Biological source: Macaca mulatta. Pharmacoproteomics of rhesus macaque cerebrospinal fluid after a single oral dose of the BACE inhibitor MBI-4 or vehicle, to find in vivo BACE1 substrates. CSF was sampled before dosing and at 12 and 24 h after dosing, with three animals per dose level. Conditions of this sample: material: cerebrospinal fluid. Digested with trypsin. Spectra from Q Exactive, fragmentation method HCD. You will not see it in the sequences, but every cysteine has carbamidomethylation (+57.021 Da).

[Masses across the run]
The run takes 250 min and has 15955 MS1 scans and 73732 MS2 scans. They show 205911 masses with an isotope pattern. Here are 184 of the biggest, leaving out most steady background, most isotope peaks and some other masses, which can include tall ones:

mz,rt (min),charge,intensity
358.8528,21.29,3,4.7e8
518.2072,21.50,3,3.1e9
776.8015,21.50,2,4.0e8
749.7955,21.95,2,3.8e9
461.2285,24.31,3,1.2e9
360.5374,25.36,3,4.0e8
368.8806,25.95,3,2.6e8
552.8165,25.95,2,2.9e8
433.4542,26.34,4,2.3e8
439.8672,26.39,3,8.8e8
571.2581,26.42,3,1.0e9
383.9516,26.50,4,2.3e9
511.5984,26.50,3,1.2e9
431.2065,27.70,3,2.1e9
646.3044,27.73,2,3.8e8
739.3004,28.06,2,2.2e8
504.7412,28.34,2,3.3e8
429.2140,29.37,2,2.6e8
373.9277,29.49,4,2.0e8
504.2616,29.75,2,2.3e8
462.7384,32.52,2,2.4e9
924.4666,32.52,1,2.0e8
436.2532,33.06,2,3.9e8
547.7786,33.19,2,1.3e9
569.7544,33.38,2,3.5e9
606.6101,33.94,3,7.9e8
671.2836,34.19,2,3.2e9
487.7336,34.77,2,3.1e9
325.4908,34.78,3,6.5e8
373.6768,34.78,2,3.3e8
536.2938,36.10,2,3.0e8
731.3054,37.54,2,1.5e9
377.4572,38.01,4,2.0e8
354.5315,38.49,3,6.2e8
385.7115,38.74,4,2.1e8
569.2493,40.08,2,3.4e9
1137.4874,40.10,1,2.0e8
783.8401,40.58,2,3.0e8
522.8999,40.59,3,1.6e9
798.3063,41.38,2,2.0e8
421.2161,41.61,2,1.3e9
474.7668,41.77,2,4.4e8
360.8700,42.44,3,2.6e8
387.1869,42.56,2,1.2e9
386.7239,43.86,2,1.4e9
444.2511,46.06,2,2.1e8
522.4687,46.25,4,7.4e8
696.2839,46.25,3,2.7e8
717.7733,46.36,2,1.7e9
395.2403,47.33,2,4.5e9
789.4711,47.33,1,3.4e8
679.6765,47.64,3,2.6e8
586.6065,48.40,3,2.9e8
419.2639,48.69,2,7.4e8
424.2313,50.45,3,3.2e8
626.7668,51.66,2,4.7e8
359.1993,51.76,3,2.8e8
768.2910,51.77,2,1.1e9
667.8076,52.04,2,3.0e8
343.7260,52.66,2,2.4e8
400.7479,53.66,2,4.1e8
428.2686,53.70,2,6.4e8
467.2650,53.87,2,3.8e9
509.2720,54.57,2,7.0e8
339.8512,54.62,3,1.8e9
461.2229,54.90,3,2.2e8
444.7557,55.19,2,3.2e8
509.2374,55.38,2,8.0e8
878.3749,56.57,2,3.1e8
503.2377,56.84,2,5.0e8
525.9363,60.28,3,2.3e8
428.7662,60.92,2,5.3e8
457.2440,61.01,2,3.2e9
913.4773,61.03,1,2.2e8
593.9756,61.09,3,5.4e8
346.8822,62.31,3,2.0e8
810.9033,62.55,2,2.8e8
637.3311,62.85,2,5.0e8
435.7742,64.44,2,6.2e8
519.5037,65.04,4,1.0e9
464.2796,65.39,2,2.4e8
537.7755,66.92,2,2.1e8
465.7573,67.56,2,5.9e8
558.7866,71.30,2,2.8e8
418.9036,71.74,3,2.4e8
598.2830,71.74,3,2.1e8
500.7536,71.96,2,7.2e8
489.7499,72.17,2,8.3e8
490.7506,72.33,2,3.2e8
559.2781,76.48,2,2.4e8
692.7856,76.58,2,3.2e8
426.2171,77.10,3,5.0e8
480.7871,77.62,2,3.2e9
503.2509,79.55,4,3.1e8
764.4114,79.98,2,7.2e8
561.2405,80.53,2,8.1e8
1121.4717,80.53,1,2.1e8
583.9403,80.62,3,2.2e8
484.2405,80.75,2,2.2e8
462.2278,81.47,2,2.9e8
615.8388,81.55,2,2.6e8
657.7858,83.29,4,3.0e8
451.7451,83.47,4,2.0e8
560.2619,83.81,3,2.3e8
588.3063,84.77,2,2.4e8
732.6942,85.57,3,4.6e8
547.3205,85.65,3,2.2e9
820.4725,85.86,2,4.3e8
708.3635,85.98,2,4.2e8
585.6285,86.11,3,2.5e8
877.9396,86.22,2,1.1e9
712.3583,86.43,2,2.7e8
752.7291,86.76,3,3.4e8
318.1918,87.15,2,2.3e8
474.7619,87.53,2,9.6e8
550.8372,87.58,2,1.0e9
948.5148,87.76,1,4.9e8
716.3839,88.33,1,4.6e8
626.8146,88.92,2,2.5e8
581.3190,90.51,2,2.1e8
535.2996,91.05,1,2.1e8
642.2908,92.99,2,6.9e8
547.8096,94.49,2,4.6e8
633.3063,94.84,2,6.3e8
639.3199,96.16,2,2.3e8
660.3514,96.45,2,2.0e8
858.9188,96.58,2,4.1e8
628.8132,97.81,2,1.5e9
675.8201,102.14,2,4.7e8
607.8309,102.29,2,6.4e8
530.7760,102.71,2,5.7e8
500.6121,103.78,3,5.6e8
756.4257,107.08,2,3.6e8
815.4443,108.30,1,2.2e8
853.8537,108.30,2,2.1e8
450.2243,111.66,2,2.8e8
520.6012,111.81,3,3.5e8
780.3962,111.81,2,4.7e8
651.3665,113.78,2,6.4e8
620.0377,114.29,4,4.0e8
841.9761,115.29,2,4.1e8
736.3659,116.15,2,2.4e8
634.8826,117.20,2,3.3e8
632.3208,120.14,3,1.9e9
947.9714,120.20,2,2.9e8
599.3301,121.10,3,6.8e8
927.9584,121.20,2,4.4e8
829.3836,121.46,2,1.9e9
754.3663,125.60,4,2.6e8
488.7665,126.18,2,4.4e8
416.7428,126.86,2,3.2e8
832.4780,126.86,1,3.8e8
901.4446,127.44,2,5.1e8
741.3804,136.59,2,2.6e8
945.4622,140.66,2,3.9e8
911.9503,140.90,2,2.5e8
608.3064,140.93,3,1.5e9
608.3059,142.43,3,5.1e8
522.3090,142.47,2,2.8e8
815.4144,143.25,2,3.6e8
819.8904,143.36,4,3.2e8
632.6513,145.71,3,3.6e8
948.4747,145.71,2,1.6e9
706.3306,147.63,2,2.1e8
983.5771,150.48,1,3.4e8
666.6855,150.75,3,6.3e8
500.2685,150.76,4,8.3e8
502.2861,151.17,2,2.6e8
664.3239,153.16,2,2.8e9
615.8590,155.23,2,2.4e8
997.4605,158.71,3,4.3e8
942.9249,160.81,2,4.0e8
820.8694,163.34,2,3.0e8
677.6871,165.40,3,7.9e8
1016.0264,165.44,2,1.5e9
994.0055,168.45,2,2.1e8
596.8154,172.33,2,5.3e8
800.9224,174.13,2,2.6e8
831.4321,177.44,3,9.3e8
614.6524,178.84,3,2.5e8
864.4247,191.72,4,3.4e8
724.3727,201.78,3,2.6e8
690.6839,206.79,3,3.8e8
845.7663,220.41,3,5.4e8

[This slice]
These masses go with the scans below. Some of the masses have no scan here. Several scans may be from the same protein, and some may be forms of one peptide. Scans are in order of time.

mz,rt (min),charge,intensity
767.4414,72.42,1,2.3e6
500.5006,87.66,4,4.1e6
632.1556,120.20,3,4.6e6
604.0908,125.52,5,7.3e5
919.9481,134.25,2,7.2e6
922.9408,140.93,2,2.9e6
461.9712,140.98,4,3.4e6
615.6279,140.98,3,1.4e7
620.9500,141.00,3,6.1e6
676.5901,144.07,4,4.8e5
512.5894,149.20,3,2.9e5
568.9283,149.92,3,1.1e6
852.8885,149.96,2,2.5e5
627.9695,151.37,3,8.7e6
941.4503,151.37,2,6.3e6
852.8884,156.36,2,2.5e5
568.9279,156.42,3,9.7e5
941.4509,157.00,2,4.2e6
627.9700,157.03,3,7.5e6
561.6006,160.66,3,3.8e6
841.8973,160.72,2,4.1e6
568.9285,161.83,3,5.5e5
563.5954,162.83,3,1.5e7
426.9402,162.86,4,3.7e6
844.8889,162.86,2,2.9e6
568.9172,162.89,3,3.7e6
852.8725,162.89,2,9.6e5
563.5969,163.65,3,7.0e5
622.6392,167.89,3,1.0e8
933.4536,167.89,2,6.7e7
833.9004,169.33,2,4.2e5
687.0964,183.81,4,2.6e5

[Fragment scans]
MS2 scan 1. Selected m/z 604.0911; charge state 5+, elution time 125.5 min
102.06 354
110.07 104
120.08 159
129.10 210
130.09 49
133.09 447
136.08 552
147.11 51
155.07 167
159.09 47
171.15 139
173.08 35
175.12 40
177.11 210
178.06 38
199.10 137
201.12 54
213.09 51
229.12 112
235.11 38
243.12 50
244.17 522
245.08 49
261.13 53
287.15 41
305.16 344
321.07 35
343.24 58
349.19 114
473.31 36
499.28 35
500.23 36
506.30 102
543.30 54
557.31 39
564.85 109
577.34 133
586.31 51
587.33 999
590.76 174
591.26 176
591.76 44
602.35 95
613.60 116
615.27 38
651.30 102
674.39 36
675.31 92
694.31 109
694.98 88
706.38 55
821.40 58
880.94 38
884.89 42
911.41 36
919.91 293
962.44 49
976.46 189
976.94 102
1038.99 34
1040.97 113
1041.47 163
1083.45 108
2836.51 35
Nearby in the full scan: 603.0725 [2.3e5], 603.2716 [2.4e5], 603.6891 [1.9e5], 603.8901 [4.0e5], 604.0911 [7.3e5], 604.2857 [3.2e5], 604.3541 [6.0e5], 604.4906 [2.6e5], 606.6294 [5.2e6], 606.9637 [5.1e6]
Sequence: CCTESLVNRRPCFSALELDEAYVPK picked at isotope +2 [probable]
Ion assignments: {"E immonium": 102.06, "F immonium": 120.08, "y1-18": 129.10, "y1-17": 130.09, "Y immonium": 136.08, "y1": 147.11, "y2": 244.17, "b2": 321.07, "y3": 343.24, "y4": 506.30, "y5": 577.34, "b15^3+": 613.60, "b16^3+": 651.30, "b17^3+": 694.31, "y6": 706.38, "y7": 821.40, "b15-17^2+": 911.41, "b15^2+": 919.91, "b16^2+": 976.46, "b17^2+": 1040.97, "b17^2+ iso1": 1041.47}

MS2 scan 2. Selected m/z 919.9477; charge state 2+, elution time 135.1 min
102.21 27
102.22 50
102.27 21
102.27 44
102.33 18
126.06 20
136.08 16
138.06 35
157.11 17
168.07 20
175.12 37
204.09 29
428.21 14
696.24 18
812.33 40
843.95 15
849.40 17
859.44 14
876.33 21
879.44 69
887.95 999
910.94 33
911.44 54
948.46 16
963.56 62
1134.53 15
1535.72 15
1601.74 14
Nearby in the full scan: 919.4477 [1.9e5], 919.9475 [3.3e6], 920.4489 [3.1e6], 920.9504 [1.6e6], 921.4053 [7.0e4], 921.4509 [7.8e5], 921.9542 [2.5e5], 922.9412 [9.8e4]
Sequence: RM[+15.9949]PCAEDYLSVVLNR [uncertain]
Ion assignments: {"Y immonium": 136.08, "y1-18": 157.11, "y1": 175.12, "b7-64": 812.33, "b7": 876.33, "parent-64^2+": 887.95, "parent-18^2+": 910.94, "parent-17^2+": 911.44, "y8": 963.56, "y13": 1535.72}

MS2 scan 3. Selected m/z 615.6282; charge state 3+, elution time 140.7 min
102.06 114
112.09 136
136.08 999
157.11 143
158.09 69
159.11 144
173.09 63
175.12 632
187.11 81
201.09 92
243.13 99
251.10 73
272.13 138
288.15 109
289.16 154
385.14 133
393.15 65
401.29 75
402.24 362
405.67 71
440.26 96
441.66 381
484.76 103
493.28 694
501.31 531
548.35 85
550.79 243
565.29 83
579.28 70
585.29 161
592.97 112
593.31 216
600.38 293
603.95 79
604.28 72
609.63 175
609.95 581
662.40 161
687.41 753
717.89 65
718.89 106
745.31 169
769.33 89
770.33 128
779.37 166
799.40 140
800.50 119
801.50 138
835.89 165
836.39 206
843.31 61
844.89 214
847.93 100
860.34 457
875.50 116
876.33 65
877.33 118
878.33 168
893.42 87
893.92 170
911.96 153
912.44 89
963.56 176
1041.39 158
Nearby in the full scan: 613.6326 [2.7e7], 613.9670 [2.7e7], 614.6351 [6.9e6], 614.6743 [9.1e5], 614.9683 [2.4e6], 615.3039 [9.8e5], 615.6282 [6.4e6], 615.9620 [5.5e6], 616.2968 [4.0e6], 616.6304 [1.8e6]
Sequence: RMPCAEDYLSVVLNR with a sodium ion in place of a proton (+21.982 Da); the site is not settled [probable]
Ion assignments: {"E immonium": 102.06, "R-17 immonium": 112.09, "Y immonium": 136.08, "y1-18": 157.11, "y1-17": 158.09, "internal SV-28": 159.11, "internal AE-28": 173.09, "y1": 175.12, "internal SV": 187.11, "internal AE": 201.09, "y2-17": 272.13, "b2": 288.15, "y2": 289.16, "y3": 402.24, "b7^2+": 441.66, "y4": 501.31, "y9^2+": 550.79, "y5": 600.38, "parent-18^3+": 609.63, "parent-17^3+": 609.95, "y6": 687.41, "b6": 745.31, "y13^2+": 779.37, "y7": 800.50, "b14^2+": 835.89, "b14^2+ iso1": 836.39, "y14^2+": 844.89, "y8": 963.56}

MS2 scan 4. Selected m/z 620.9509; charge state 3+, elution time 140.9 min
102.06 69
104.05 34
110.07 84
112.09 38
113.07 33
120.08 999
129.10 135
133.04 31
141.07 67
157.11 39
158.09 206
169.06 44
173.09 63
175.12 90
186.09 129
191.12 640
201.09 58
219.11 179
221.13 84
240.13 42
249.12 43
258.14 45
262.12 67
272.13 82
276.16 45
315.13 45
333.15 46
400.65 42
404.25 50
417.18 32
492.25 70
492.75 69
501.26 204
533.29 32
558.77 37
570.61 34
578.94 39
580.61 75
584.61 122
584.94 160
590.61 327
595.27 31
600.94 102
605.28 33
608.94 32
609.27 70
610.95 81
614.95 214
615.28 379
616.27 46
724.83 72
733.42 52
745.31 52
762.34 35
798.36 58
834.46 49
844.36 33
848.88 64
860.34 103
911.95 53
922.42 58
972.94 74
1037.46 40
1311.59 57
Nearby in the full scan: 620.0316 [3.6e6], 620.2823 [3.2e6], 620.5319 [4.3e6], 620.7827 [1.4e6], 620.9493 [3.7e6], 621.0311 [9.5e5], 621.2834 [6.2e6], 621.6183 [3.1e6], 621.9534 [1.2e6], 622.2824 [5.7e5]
Sequence: unidentified

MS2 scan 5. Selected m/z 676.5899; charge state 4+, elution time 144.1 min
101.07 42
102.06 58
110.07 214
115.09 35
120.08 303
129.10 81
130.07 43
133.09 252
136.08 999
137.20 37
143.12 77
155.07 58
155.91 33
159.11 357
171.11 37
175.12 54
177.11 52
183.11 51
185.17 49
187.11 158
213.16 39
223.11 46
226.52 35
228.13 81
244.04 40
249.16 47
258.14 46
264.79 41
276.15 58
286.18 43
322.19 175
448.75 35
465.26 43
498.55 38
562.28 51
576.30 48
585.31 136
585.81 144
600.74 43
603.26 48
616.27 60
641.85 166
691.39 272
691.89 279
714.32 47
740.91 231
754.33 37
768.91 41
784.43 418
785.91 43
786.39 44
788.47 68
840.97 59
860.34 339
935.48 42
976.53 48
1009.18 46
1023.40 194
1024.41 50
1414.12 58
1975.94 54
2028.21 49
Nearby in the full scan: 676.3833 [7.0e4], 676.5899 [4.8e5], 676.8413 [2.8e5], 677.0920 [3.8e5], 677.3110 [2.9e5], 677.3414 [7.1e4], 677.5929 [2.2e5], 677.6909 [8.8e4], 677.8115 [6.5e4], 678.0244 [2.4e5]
Sequence: RMPCAEDYLSVVLN[+0.9840]RLCVLHEK [favoured]
Ion assignments: {"E immonium": 102.06, "H immonium": 110.07, "y1-18": 129.10, "Y immonium": 136.08, "internal SV-28": 159.11, "internal VL-28": 185.17, "internal SV": 187.11, "internal VL": 213.16, "y2-18": 258.14, "y2": 276.15, "internal SVV": 286.18, "y9-18^2+": 576.30, "y9^2+": 585.31, "y9^2+ iso1": 585.81, "b10-18^2+": 603.26, "b5": 616.27, "y10^2+": 641.85, "y11^2+": 691.39, "y11^2+ iso1": 691.89, "y12^2+": 740.91, "y13^2+": 784.43, "y14^2+": 840.97, "b7": 860.34, "b8": 1023.40}

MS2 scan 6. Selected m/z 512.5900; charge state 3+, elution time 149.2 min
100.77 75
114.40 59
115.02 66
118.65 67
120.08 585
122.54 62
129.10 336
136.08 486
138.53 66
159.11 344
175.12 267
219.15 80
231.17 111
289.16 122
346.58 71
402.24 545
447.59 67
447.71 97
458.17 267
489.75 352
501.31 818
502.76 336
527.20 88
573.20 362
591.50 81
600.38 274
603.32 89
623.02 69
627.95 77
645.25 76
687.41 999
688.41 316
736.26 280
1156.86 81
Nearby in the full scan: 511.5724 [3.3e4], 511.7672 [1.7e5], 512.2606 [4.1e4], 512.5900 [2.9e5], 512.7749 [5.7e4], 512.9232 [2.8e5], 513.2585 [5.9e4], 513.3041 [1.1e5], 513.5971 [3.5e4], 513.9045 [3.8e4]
Relative to scan 3, the neutral mass is about 309.11 Da lighter. The peaks in common include scan 3's y1, y2, y3, y4, y5 and y6.
Sequence: PCAEDYLSVVLNR [secure]
Ion assignments: {"Y immonium": 136.08, "y1": 175.12, "y2": 289.16, "y3": 402.24, "b4": 458.17, "y4": 501.31, "b5": 573.20, "y5": 600.38, "y6": 687.41, "b6": 736.26}

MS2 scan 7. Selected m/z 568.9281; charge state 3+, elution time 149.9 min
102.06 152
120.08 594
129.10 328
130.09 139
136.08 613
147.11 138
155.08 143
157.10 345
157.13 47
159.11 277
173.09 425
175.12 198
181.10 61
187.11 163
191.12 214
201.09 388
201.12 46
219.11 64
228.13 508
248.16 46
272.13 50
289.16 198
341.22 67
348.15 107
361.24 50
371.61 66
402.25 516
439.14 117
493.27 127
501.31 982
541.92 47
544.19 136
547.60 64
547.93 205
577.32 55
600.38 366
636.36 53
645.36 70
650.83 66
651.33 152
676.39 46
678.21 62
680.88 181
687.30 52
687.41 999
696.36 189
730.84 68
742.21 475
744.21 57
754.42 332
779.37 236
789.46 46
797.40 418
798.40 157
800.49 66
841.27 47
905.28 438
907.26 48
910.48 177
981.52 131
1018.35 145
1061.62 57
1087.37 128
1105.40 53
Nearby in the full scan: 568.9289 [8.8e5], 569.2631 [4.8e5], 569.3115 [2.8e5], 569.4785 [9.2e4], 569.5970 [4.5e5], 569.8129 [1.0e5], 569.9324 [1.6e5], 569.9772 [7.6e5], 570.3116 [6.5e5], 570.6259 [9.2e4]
Against scan 3, the neutral mass is about 140.10 Da lighter. Recurring here: that scan's y1, y2, y3, y4, y5, y6, y7 and y13^2+.
Sequence: M[+15.9949]PCAEDYLSVVLNR plus a sodium ion in place of a proton (+21.982 Da), site not determined [probable]
Ion assignments: {"Y immonium": 136.08, "internal SV-28": 159.11, "y1": 175.12, "b2-64": 181.10, "internal SV": 187.11, "internal LS": 201.12, "internal LN": 228.13, "y2-17": 272.13, "y2": 289.16, "y3": 402.25, "y4": 501.31, "parent-64^3+": 547.60, "y5": 600.38, "y11^2+": 650.83, "b6-64": 678.21, "y6": 687.41, "y12^2+": 730.84, "b6": 742.21, "y13^2+": 779.37, "y7": 800.49, "b7": 905.28, "b8": 1018.35, "b9-18": 1087.37, "b9": 1105.40}

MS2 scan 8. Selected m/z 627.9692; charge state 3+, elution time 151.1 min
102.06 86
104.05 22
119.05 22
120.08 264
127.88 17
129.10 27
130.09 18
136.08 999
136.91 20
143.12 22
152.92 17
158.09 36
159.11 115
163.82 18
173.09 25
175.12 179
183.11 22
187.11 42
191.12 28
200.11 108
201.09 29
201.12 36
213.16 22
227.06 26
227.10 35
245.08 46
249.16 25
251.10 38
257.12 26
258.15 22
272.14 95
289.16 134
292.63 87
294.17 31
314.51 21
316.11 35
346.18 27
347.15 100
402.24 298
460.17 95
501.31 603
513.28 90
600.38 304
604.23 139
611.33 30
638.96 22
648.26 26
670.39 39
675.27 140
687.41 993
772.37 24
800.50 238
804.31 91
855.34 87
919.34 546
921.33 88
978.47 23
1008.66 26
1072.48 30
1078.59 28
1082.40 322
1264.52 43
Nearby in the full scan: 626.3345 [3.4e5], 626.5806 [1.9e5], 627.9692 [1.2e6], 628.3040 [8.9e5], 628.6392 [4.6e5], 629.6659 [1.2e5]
Relative to scan 3, this peptide measures about 37.02 Da heavier. The peaks in common include scan 3's y1, y2, y3, y4, y5, y6 and y7. Moved by the same mass, divided by the ion's charge: scan 3's b7^2+ to 460.17.
Sequence: [+43.0058]-RM[+15.9949]PCAEDYLSVVLNR [probable]
Ion assignments: {"E immonium": 102.06, "M immonium": 104.05, "Y immonium": 136.08, "y1-17": 158.09, "internal SV-28": 159.11, "internal AE-28": 173.09, "y1": 175.12, "internal LS-18": 183.11, "internal SV": 187.11, "b1": 200.11, "internal AE": 201.09, "internal LS": 201.12, "internal VL": 213.16, "internal ED-18": 227.06, "internal ED": 245.08, "y2-17": 272.14, "y2": 289.16, "internal AED": 316.11, "b2": 347.15, "y3": 402.24, "b7^2+": 460.17, "y4": 501.31, "y5": 600.38, "b4": 604.23, "y6-17": 670.39, "b5": 675.27, "y6": 687.41, "y7": 800.50, "b6": 804.31, "b7-64": 855.34, "b7": 919.34, "y9": 1078.59, "b8": 1082.40, "b10-18": 1264.52}

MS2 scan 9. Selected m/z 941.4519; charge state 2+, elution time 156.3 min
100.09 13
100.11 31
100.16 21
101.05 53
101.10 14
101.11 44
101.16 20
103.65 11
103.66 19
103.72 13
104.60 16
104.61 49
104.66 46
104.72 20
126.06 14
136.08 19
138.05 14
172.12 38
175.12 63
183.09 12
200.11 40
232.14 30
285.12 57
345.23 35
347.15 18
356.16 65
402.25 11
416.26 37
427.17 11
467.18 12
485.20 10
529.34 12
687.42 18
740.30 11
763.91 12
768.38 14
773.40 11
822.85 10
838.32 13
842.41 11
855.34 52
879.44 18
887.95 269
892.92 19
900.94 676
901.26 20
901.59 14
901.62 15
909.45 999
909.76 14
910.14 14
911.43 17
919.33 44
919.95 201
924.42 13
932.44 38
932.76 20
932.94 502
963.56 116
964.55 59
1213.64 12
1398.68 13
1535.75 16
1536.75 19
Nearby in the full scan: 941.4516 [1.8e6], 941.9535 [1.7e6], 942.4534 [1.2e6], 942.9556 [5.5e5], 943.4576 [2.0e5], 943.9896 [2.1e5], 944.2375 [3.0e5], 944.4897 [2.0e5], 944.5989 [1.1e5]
Sequence: [+43.0058]-RM[+15.9949]PCAEDYLSVVLNR [uncertain]
Ion assignments: {"Y immonium": 136.08, "a1": 172.12, "y1": 175.12, "b1": 200.11, "b2": 347.15, "y3": 402.25, "b3-17": 427.17, "y6": 687.42, "y13^2+": 768.38, "b7-64": 855.34, "parent-64^2+": 909.45, "b7": 919.33, "parent-18^2+": 932.44, "parent-17^2+": 932.94, "y8": 963.56, "y13": 1535.75, "y13 iso1": 1536.75}

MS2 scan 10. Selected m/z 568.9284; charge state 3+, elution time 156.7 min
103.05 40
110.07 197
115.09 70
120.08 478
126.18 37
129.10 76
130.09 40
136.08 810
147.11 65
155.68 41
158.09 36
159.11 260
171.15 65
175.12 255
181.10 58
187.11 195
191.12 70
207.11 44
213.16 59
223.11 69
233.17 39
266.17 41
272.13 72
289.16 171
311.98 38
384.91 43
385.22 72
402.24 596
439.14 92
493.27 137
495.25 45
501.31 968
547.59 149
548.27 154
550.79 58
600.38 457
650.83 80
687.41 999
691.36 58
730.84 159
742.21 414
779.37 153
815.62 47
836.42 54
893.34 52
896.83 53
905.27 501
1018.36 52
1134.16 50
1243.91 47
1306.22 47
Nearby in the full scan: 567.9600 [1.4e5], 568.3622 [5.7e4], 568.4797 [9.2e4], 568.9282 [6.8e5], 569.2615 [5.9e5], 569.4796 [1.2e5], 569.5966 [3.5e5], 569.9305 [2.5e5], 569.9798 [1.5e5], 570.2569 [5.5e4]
Same precursor as scan 7, but 7 min later. A modification may sit on another residue here, which would move the fragments between the two sites. Shared peaks include that scan's y2, y3, y4, y5, y6, y11^2+, y12^2+ and y13^2+.
Sequence: M[+15.9949]PCAEDYLSVVLNR with a sodium ion in place of a proton (+21.982 Da); the site is not settled [probable]
Ion assignments: {"Y immonium": 136.08, "y1-17": 158.09, "internal SV-28": 159.11, "y1": 175.12, "b2-64": 181.10, "internal SV": 187.11, "internal VL": 213.16, "y2-17": 272.13, "y2": 289.16, "y3-17": 385.22, "y3": 402.24, "y4": 501.31, "parent-64^3+": 547.59, "y9^2+": 550.79, "y5": 600.38, "y11^2+": 650.83, "y6": 687.41, "y12^2+": 730.84, "b6": 742.21, "y13^2+": 779.37, "b7": 905.27, "b8": 1018.36}

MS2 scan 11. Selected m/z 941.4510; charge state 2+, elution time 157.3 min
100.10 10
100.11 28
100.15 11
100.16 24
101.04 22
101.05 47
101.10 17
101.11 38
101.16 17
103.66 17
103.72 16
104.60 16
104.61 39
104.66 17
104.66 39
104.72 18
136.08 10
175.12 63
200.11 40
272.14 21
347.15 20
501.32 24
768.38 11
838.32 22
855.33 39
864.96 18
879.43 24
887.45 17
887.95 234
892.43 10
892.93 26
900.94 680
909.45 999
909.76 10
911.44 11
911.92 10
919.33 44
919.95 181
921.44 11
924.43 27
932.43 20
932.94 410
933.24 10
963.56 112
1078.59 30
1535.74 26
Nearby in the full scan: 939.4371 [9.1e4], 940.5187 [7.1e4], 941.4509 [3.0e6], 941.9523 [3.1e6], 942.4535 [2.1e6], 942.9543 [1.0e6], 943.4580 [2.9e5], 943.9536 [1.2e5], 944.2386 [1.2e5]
Sequence: [+43.0058]-RM[+15.9949]PCAEDYLSVVLNR [uncertain]
Ion assignments: {"Y immonium": 136.08, "y1": 175.12, "b1": 200.11, "y2-17": 272.14, "b2": 347.15, "y4": 501.32, "y13^2+": 768.38, "parent-64^2+": 909.45, "parent-17^2+": 932.94, "y8": 963.56, "y9": 1078.59, "y13": 1535.74}

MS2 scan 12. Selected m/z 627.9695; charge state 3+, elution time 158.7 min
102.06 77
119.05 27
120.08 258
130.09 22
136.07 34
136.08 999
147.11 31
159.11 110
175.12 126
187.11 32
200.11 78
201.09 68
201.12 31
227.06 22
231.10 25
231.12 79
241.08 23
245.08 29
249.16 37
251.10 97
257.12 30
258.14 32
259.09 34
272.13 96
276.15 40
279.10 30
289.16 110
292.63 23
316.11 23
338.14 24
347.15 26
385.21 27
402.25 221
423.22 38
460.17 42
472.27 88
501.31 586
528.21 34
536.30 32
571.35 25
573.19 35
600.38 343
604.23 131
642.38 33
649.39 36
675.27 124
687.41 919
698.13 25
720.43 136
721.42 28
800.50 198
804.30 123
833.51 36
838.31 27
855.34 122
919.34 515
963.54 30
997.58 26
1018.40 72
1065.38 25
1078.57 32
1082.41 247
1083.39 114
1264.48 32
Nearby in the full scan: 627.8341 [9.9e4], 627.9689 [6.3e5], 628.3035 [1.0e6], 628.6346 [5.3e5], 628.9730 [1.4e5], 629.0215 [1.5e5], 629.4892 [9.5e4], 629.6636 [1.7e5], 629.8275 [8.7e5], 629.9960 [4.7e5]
Same precursor as scan 8, but 8 min later. Recurring here: that scan's b8, y1, y2, y3, y4, y5, y6 and y7.
Sequence: [+43.0058]-RM[+15.9949]PCAEDYLSVVLNR [probable]
Ion assignments: {"E immonium": 102.06, "Y immonium": 136.08, "internal SV-28": 159.11, "y1": 175.12, "internal SV": 187.11, "b1": 200.11, "internal AE": 201.09, "internal LS": 201.12, "internal ED-18": 227.06, "internal ED": 245.08, "internal DY-28": 251.10, "y2-17": 272.13, "internal DY": 279.10, "y2": 289.16, "internal AED": 316.11, "b5^2+": 338.14, "b2": 347.15, "y3-17": 385.21, "y3": 402.25, "b7^2+": 460.17, "y4": 501.31, "y5": 600.38, "b4": 604.23, "b5": 675.27, "y6": 687.41, "y7": 800.50, "b6": 804.30, "b7-64": 855.34, "b7": 919.34, "b8-64": 1018.40, "b8-17": 1065.38, "b8": 1082.41}

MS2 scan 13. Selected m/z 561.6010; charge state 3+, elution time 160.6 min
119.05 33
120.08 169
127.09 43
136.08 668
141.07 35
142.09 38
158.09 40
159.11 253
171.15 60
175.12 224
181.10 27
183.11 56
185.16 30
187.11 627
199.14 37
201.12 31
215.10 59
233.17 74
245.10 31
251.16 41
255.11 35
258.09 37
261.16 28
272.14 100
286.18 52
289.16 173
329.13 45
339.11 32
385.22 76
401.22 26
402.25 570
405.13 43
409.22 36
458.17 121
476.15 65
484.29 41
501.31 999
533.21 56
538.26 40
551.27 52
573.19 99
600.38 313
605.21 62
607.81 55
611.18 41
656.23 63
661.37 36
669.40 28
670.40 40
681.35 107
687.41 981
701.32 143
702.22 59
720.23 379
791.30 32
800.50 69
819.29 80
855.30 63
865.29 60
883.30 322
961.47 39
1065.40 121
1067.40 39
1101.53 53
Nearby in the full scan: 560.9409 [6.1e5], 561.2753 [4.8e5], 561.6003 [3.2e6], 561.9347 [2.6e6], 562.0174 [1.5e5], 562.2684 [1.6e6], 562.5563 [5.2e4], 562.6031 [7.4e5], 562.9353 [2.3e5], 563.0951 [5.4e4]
Relative to scan 7, this peptide measures about 21.98 Da lighter. The peaks in common include that scan's y1, y2, y3, y4, y5, y6 and y7. Shifted by that mass: that scan's b6 to 720.23, b7 to 883.30.
Sequence: M[+15.9949]PCAEDYLSVVLNR [secure]
Ion assignments: {"Y immonium": 136.08, "y1-17": 158.09, "internal SV-28": 159.11, "internal VV-28": 171.15, "y1": 175.12, "b2-64": 181.10, "internal LS-18": 183.11, "internal SV": 187.11, "internal VV": 199.14, "internal LS": 201.12, "b2": 245.10, "y4^2+": 251.16, "internal PC": 258.09, "y2-17": 272.14, "internal SVV": 286.18, "y2": 289.16, "internal PCA": 329.13, "y3-17": 385.22, "y3": 402.25, "b3": 405.13, "internal PCAE": 458.17, "y4-17": 484.29, "y4": 501.31, "internal PCAED": 573.19, "y5": 600.38, "b5": 605.21, "b6-64": 656.23, "y6-18": 669.40, "y6": 687.41, "b6-18": 702.22, "b6": 720.23, "y7": 800.50, "b7-64": 819.29, "a7": 855.30, "b7-18": 865.29, "b7": 883.30, "b9-18": 1065.40}

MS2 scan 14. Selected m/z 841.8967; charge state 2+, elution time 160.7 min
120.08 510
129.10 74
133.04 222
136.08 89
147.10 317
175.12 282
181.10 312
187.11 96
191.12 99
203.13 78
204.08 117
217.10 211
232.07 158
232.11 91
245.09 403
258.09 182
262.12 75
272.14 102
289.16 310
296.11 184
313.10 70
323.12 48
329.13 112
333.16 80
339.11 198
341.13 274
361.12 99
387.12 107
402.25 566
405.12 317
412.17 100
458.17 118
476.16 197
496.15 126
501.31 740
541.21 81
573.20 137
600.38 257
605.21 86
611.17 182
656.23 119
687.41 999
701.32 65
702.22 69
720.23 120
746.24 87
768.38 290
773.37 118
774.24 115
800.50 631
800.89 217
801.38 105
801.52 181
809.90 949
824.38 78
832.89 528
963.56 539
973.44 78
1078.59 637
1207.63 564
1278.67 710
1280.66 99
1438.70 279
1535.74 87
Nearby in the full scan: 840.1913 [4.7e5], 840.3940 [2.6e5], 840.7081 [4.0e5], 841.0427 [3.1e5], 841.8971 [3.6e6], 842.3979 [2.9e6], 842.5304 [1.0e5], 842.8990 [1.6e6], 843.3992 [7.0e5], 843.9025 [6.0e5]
Same neutral mass as scan 13, in a different charge state and at about the same time. Recurring here: scan 13's b6, y1, y2, y3, y4, y5, y6 and y7.
Sequence: M[+15.9949]PCAEDYLSVVLNR [secure]
Ion assignments: {"C(cam) immonium": 133.04, "Y immonium": 136.08, "y1": 175.12, "b2-64": 181.10, "internal SV": 187.11, "internal CA-28": 204.08, "a2": 217.10, "internal CA": 232.07, "b2": 245.09, "internal PC": 258.09, "y2-17": 272.14, "y2": 289.16, "internal PCA": 329.13, "b3-64": 341.13, "internal CAE": 361.12, "b3-18": 387.12, "y3": 402.25, "b3": 405.12, "b4-64": 412.17, "internal PCAE": 458.17, "b4": 476.16, "y4": 501.31, "b5-64": 541.21, "internal PCAED": 573.20, "y5": 600.38, "b5": 605.21, "b6-64": 656.23, "y6": 687.41, "b6-18": 702.22, "b6": 720.23, "y13^2+": 768.38, "y7": 800.50, "parent-64^2+": 809.90, "parent-18^2+": 832.89, "y8": 963.56, "y9": 1078.59, "y10": 1207.63, "y11": 1278.67, "y12": 1438.70}

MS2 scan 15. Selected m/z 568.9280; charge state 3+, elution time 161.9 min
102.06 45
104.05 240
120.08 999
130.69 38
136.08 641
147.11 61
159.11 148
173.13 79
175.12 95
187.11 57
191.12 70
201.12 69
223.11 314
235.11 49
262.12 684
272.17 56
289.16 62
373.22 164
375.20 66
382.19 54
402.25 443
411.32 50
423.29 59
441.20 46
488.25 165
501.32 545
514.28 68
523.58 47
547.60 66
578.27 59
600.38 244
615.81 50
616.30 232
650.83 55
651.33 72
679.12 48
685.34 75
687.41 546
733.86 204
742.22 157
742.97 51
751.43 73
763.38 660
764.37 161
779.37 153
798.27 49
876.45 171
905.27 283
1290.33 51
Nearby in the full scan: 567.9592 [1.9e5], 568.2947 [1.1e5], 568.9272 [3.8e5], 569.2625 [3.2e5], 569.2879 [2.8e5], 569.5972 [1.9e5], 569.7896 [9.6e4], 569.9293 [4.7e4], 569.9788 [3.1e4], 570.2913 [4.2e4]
Same precursor as scan 7, but 12 min later. The peaks in common include that scan's y1, y2, y3, y4, y5, y6, y11^2+ and y13^2+.
Sequence: M[+15.9949]PCAEDYLSVVLNR, carrying a sodium ion in place of a proton (+21.982 Da) at an undetermined site [probable]
Ion assignments: {"M immonium": 104.05, "Y immonium": 136.08, "y1": 175.12, "y2": 289.16, "y3": 402.25, "y4": 501.32, "parent-64^3+": 547.60, "y5": 600.38, "y11^2+": 650.83, "y6": 687.41, "b6": 742.22, "y13^2+": 779.37, "b7": 905.27}

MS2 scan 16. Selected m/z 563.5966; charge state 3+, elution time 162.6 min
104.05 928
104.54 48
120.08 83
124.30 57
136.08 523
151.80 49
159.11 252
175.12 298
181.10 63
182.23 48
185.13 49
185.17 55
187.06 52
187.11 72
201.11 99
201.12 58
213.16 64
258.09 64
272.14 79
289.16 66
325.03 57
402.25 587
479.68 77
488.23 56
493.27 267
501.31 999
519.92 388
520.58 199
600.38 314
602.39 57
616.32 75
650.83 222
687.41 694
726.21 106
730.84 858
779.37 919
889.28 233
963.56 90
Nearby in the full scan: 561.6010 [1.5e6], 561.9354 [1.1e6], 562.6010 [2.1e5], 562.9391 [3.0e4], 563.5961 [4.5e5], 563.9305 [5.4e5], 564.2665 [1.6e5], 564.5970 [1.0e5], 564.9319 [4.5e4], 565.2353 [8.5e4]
Relative to scan 15, the neutral mass is about 15.99 Da lighter. Recurring here: that scan's y1, y2, y3, y4, y5, y6, y11^2+ and y13^2+. Moved by the same mass: that scan's b6 to 726.21, b7 to 889.28.
Sequence: MPCAEDYLSVVLNR with a sodium ion in place of a proton (+21.982 Da) (unlocalised) [probable]
Ion assignments: {"M immonium": 104.05, "Y immonium": 136.08, "internal SV-28": 159.11, "y1": 175.12, "internal VL-28": 185.17, "internal SV": 187.11, "a2": 201.11, "internal LS": 201.12, "internal VL": 213.16, "internal PC": 258.09, "y2-17": 272.14, "y2": 289.16, "y3": 402.25, "y4": 501.31, "y13^3+": 519.92, "y5": 600.38, "y11^2+": 650.83, "y6": 687.41, "b6": 726.21, "y12^2+": 730.84, "y13^2+": 779.37, "b7": 889.28, "y8": 963.56}

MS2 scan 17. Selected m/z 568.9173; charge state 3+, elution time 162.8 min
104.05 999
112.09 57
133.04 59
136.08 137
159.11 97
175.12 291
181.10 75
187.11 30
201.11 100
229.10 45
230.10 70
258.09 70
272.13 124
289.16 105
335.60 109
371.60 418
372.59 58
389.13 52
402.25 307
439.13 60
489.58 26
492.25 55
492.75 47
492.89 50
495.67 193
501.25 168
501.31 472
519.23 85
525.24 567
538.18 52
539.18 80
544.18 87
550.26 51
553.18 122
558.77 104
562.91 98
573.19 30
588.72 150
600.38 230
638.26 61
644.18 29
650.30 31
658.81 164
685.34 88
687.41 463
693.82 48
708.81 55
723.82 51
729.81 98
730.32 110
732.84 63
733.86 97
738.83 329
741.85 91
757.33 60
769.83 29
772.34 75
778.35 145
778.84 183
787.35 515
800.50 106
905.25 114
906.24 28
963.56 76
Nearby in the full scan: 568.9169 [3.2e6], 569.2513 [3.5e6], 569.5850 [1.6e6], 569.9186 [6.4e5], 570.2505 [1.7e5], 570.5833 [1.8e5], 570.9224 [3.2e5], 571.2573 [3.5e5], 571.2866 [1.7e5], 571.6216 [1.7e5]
Relative to scan 16, the neutral mass is about 15.96 Da heavier. Recurring here: scan 16's y1, y2, y3, y4, y5, y6 and y8. Shifted by that mass, divided by the ion's charge: that scan's b7 to 905.25, y11^2+ to 658.81, y12^2+ to 738.83, y13^2+ to 787.35, y13^3+ to 525.24.
Sequence: MPCAEDYLSVVLNR with a calcium ion in place of two protons (+37.947 Da) (unlocalised) [probable]
Ion assignments: {"M immonium": 104.05, "R-17 immonium": 112.09, "C(cam) immonium": 133.04, "Y immonium": 136.08, "internal SV-28": 159.11, "y1": 175.12, "internal SV": 187.11, "a2": 201.11, "b2": 229.10, "internal PC-28": 230.10, "internal PC": 258.09, "y2-17": 272.13, "y2": 289.16, "b3": 389.13, "y3": 402.25, "y12^3+": 492.89, "y4": 501.31, "y13^3+": 525.24, "y9-17^2+": 550.26, "y9^2+": 558.77, "parent-18^3+": 562.91, "y5": 600.38, "y11-17^2+": 650.30, "y11^2+": 658.81, "y6": 687.41, "y12^2+": 738.83, "y13-18^2+": 778.35, "y13-17^2+": 778.84, "y13^2+": 787.35, "y7": 800.50, "b7": 905.25, "y8": 963.56}

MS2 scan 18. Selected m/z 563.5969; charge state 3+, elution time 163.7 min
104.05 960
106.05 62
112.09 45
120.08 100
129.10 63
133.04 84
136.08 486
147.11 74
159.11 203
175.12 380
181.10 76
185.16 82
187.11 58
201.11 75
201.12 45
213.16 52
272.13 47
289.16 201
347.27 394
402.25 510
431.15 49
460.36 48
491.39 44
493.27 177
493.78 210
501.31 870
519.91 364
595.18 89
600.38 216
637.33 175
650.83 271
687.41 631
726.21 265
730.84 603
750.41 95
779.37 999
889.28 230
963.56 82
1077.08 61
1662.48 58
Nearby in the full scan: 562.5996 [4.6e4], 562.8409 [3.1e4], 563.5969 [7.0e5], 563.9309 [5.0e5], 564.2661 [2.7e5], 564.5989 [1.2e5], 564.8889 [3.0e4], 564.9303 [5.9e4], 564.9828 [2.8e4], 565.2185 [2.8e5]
The same precursor as scan 16. Shared peaks include scan 16's y4, y5, y6, y8, y11^2+, y12^2+, y13^2+ and y13^3+.
Sequence: MPCAEDYLSVVLNR with a sodium ion in place of a proton (+21.982 Da) (unlocalised) [probable]
Ion assignments: {"M immonium": 104.05, "R-17 immonium": 112.09, "C(cam) immonium": 133.04, "Y immonium": 136.08, "internal SV-28": 159.11, "y1": 175.12, "internal VL-28": 185.16, "internal SV": 187.11, "a2": 201.11, "internal LS": 201.12, "internal VL": 213.16, "y2-17": 272.13, "y2": 289.16, "y3": 402.25, "y4": 501.31, "y13^3+": 519.91, "internal PCAE[+21.9819]D": 595.18, "y5": 600.38, "y11^2+": 650.83, "y6": 687.41, "b6": 726.21, "y12^2+": 730.84, "y13^2+": 779.37, "b7": 889.28, "y8": 963.56}

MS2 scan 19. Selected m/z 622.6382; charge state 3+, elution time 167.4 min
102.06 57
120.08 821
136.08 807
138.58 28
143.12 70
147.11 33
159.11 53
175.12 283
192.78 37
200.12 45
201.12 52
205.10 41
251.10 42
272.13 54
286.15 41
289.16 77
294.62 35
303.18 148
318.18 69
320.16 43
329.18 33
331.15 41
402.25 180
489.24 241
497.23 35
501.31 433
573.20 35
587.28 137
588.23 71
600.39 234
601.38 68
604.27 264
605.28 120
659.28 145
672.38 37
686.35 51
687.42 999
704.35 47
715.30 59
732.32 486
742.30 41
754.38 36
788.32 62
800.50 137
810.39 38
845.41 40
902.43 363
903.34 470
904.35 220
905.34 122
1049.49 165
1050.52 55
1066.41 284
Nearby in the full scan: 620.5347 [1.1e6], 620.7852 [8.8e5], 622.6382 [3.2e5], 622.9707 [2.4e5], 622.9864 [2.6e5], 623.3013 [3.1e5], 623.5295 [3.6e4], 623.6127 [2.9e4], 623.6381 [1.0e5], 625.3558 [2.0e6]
Relative to scan 8, the neutral mass is about 15.99 Da lighter. Recurring here: that scan's b1, y1, y2, y3, y4, y5, y6 and y7. Moved by the same mass: scan 8's b2 to 331.15, b4 to 588.23, b5 to 659.28, b6 to 788.32, b7 to 903.34.
Sequence: [+43.0058]-RMPCAEDYLSVVLNR [probable]
Ion assignments: {"E immonium": 102.06, "Y immonium": 136.08, "y1": 175.12, "b1": 200.12, "internal LS": 201.12, "y2-17": 272.13, "y2": 289.16, "b4^2+": 294.62, "b2": 331.15, "y3": 402.25, "y4": 501.31, "internal PCAED": 573.20, "b4": 588.23, "y5": 600.39, "b5": 659.28, "y6": 687.42, "b6": 788.32, "y7": 800.50, "b7": 903.34, "b8": 1066.41}

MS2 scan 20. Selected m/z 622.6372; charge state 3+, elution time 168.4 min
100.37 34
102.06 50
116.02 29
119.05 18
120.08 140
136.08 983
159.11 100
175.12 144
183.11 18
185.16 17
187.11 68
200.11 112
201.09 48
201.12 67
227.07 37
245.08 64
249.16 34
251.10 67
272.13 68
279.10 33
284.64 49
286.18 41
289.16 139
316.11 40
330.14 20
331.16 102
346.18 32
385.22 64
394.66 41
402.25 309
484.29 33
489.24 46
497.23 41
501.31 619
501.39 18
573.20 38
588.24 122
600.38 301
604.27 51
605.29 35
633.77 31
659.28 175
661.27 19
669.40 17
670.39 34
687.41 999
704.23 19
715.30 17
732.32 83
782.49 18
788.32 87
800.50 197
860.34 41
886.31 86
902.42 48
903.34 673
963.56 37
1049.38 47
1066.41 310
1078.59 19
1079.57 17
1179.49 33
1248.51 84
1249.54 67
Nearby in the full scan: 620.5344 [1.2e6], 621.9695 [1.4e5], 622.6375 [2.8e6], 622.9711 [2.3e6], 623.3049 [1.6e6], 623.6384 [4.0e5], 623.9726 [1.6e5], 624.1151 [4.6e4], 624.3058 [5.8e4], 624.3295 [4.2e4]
The same precursor as scan 19. The peaks in common include scan 19's b8, y1, y2, y3, y4, y5, y6 and y7.
Sequence: [+43.0058]-RMPCAEDYLSVVLNR [probable]
Ion assignments: {"E immonium": 102.06, "Y immonium": 136.08, "internal SV-28": 159.11, "y1": 175.12, "internal LS-18": 183.11, "internal SV": 187.11, "b1": 200.11, "internal AE": 201.09, "internal LS": 201.12, "internal ED-18": 227.07, "internal ED": 245.08, "internal DY-28": 251.10, "y2-17": 272.13, "internal DY": 279.10, "internal SVV": 286.18, "y2": 289.16, "internal AED": 316.11, "b5^2+": 330.14, "b2": 331.16, "y3-17": 385.22, "b6^2+": 394.66, "y3": 402.25, "y4-17": 484.29, "y4": 501.31, "internal PCAED": 573.20, "b4": 588.24, "y5": 600.38, "b10^2+": 633.77, "b5": 659.28, "y6-18": 669.40, "y6-17": 670.39, "y6": 687.41, "y7-18": 782.49, "b6": 788.32, "y7": 800.50, "b7-17": 886.31, "b7": 903.34, "y8": 963.56, "b8-17": 1049.38, "b8": 1066.41, "y9": 1078.59, "b9": 1179.49, "b10-18": 1248.51}

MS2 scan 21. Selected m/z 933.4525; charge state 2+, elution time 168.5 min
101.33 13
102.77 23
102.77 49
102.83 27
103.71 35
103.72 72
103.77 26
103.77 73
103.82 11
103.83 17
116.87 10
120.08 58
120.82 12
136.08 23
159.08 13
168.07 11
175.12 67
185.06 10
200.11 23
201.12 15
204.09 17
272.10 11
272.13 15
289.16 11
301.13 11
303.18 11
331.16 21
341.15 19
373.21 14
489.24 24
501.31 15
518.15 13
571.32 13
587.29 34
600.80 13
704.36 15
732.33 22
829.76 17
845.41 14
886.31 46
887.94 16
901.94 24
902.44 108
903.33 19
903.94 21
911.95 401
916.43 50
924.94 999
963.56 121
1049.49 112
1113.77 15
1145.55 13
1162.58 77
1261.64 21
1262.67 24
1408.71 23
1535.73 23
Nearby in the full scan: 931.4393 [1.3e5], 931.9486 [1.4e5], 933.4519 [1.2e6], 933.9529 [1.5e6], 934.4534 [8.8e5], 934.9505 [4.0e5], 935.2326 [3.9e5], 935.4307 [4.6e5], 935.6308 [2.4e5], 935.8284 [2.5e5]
Sequence: [+43.0058]-RMPCAEDYLSVVLNR [uncertain]
Ion assignments: {"Y immonium": 136.08, "y1": 175.12, "b1": 200.11, "internal LS": 201.12, "y2-17": 272.13, "y2": 289.16, "b2": 331.16, "y4": 501.31, "b7-17": 886.31, "b7": 903.33, "parent-17^2+": 924.94, "y8": 963.56, "y11-17": 1261.64, "y13": 1535.73}

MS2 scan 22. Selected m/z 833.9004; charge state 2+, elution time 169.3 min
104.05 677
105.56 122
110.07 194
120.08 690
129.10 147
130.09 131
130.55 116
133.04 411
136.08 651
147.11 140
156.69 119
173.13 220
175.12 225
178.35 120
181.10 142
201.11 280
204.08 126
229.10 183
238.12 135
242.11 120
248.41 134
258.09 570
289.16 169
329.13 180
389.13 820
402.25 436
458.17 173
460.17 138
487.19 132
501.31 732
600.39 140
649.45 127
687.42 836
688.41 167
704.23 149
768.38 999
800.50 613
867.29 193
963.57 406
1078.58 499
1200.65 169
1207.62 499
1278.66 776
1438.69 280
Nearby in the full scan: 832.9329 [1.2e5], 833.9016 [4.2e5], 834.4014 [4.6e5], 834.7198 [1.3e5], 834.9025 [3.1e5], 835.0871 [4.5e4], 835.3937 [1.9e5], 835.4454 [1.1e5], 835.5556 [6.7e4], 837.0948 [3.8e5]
Against scan 14, the neutral mass is about 15.99 Da lighter. Recurring here: scan 14's y6, y7, y8, y9, y10, y11, y12 and y13^2+. Moved by the same mass: scan 14's b2 to 229.10, b3 to 389.13, b4 to 460.17, b6 to 704.23.
Sequence: MPCAEDYLSVVLNR [secure]
Ion assignments: {"M immonium": 104.05, "C(cam) immonium": 133.04, "Y immonium": 136.08, "y1": 175.12, "a2": 201.11, "b2": 229.10, "internal PC": 258.09, "y2": 289.16, "internal PCA": 329.13, "b3": 389.13, "y3": 402.25, "internal PCAE": 458.17, "b4": 460.17, "y4": 501.31, "y5": 600.39, "y6": 687.42, "b6": 704.23, "y13^2+": 768.38, "y7": 800.50, "b7": 867.29, "y8": 963.57, "y9": 1078.58, "y10": 1207.62, "y11": 1278.66, "y12": 1438.69}

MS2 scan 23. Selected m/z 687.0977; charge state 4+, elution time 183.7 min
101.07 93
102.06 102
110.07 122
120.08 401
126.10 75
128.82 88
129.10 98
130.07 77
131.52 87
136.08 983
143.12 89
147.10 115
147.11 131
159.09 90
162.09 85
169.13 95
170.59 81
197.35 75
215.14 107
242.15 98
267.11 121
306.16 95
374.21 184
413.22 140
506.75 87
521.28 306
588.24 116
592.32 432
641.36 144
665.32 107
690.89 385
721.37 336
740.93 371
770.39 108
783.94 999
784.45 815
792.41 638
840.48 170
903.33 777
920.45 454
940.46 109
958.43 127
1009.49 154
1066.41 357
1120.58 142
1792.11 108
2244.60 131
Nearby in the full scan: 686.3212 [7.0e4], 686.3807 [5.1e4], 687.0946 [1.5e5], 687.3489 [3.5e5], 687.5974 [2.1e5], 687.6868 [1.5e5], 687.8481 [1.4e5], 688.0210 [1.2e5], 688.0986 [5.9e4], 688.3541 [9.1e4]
Sequence: [+43.0058]-RMPCAEDYLSVVLNRLCVLHEK [outside chance]
Ion assignments: {"E immonium": 102.06, "H immonium": 110.07, "y1-18": 129.10, "Y immonium": 136.08, "y1": 147.11, "y3": 413.22, "b4": 588.24, "y10^2+": 641.36, "y11^2+": 690.89, "y13^2+": 783.94, "y14^2+": 840.48, "b7": 903.33, "b8": 1066.41}

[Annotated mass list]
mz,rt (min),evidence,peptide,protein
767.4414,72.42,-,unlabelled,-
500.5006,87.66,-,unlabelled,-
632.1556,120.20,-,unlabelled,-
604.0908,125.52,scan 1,CCTESLVNRRPCFSALELDEAYVPK picked at isotope +2,ALB
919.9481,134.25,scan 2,RM[+15.9949]PCAEDYLSVVLNR (uncertain),"ALB, if the peptide is right"
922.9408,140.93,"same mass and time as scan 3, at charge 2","RMPCAEDYLSVVLNR, carrying a sodium ion in place of a proton (+21.982 Da) at an undetermined site",ALB
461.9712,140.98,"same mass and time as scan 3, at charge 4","RMPCAEDYLSVVLNR plus a sodium ion in place of a proton (+21.982 Da), site not determined",ALB
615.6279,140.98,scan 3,RMPCAEDYLSVVLNR with a sodium ion in place of a proton (+21.982 Da); the site is not settled,ALB
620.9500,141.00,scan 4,unlabelled,-
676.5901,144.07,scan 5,RMPCAEDYLSVVLN[+0.9840]RLCVLHEK (uncertain),"ALB, if the peptide is right"
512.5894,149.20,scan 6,PCAEDYLSVVLNR,ALB
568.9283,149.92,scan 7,M[+15.9949]PCAEDYLSVVLNR with a sodium ion in place of a proton (+21.982 Da) (unlocalised),ALB
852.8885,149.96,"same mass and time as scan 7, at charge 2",M[+15.9949]PCAEDYLSVVLNR + a sodium ion in place of a proton (+21.982 Da) (site open),ALB
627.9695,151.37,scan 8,[+43.0058]-RM[+15.9949]PCAEDYLSVVLNR,ALB
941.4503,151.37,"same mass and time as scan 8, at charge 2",[+43.0058]-RM[+15.9949]PCAEDYLSVVLNR,ALB
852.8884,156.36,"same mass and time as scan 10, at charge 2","M[+15.9949]PCAEDYLSVVLNR, carrying a sodium ion in place of a proton (+21.982 Da) at an undetermined site",ALB
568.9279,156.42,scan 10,M[+15.9949]PCAEDYLSVVLNR + a sodium ion in place of a proton (+21.982 Da) (site open),ALB
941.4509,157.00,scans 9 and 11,[+43.0058]-RM[+15.9949]PCAEDYLSVVLNR (only a guess),"ALB, if the peptide is right"
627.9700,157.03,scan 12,[+43.0058]-RM[+15.9949]PCAEDYLSVVLNR,ALB
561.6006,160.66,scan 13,M[+15.9949]PCAEDYLSVVLNR,ALB
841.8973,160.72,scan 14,M[+15.9949]PCAEDYLSVVLNR,ALB
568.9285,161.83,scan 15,"M[+15.9949]PCAEDYLSVVLNR, carrying a sodium ion in place of a proton (+21.982 Da) at an undetermined site",ALB
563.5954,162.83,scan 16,MPCAEDYLSVVLNR + a sodium ion in place of a proton (+21.982 Da) (site open),ALB
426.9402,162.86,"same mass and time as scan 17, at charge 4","MPCAEDYLSVVLNR and a calcium ion in place of two protons (+37.947 Da), position not fixed by the fragments",ALB
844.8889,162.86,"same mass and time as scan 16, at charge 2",MPCAEDYLSVVLNR with a sodium ion in place of a proton (+21.982 Da) (unlocalised),ALB
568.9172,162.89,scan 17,"MPCAEDYLSVVLNR plus a calcium ion in place of two protons (+37.947 Da), site not determined",ALB
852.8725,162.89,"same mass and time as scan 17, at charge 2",MPCAEDYLSVVLNR with a calcium ion in place of two protons (+37.947 Da) (unlocalised),ALB
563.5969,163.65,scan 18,"MPCAEDYLSVVLNR plus a sodium ion in place of a proton (+21.982 Da), site not determined",ALB
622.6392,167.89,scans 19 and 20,[+43.0058]-RMPCAEDYLSVVLNR,ALB
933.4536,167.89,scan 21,[+43.0058]-RMPCAEDYLSVVLNR (only a guess),"ALB, if the peptide is right"
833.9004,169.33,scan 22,MPCAEDYLSVVLNR,ALB
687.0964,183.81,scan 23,[+43.0058]-RMPCAEDYLSVVLNRLCVLHEK (only a guess),"ALB, if the peptide is right"

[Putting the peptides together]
- Scans 1, 3, 6, 7, 8, 10, 12, 13, 14, 15, 16, 17, 18, 19, 20 and 22: 4 peptides of Albumin (ALB, Q28522). These scans cover residues 461-475 and 492-516 of its 600 residues. Scans 2, 5, 9, 11, 21 and 23 may belong here too.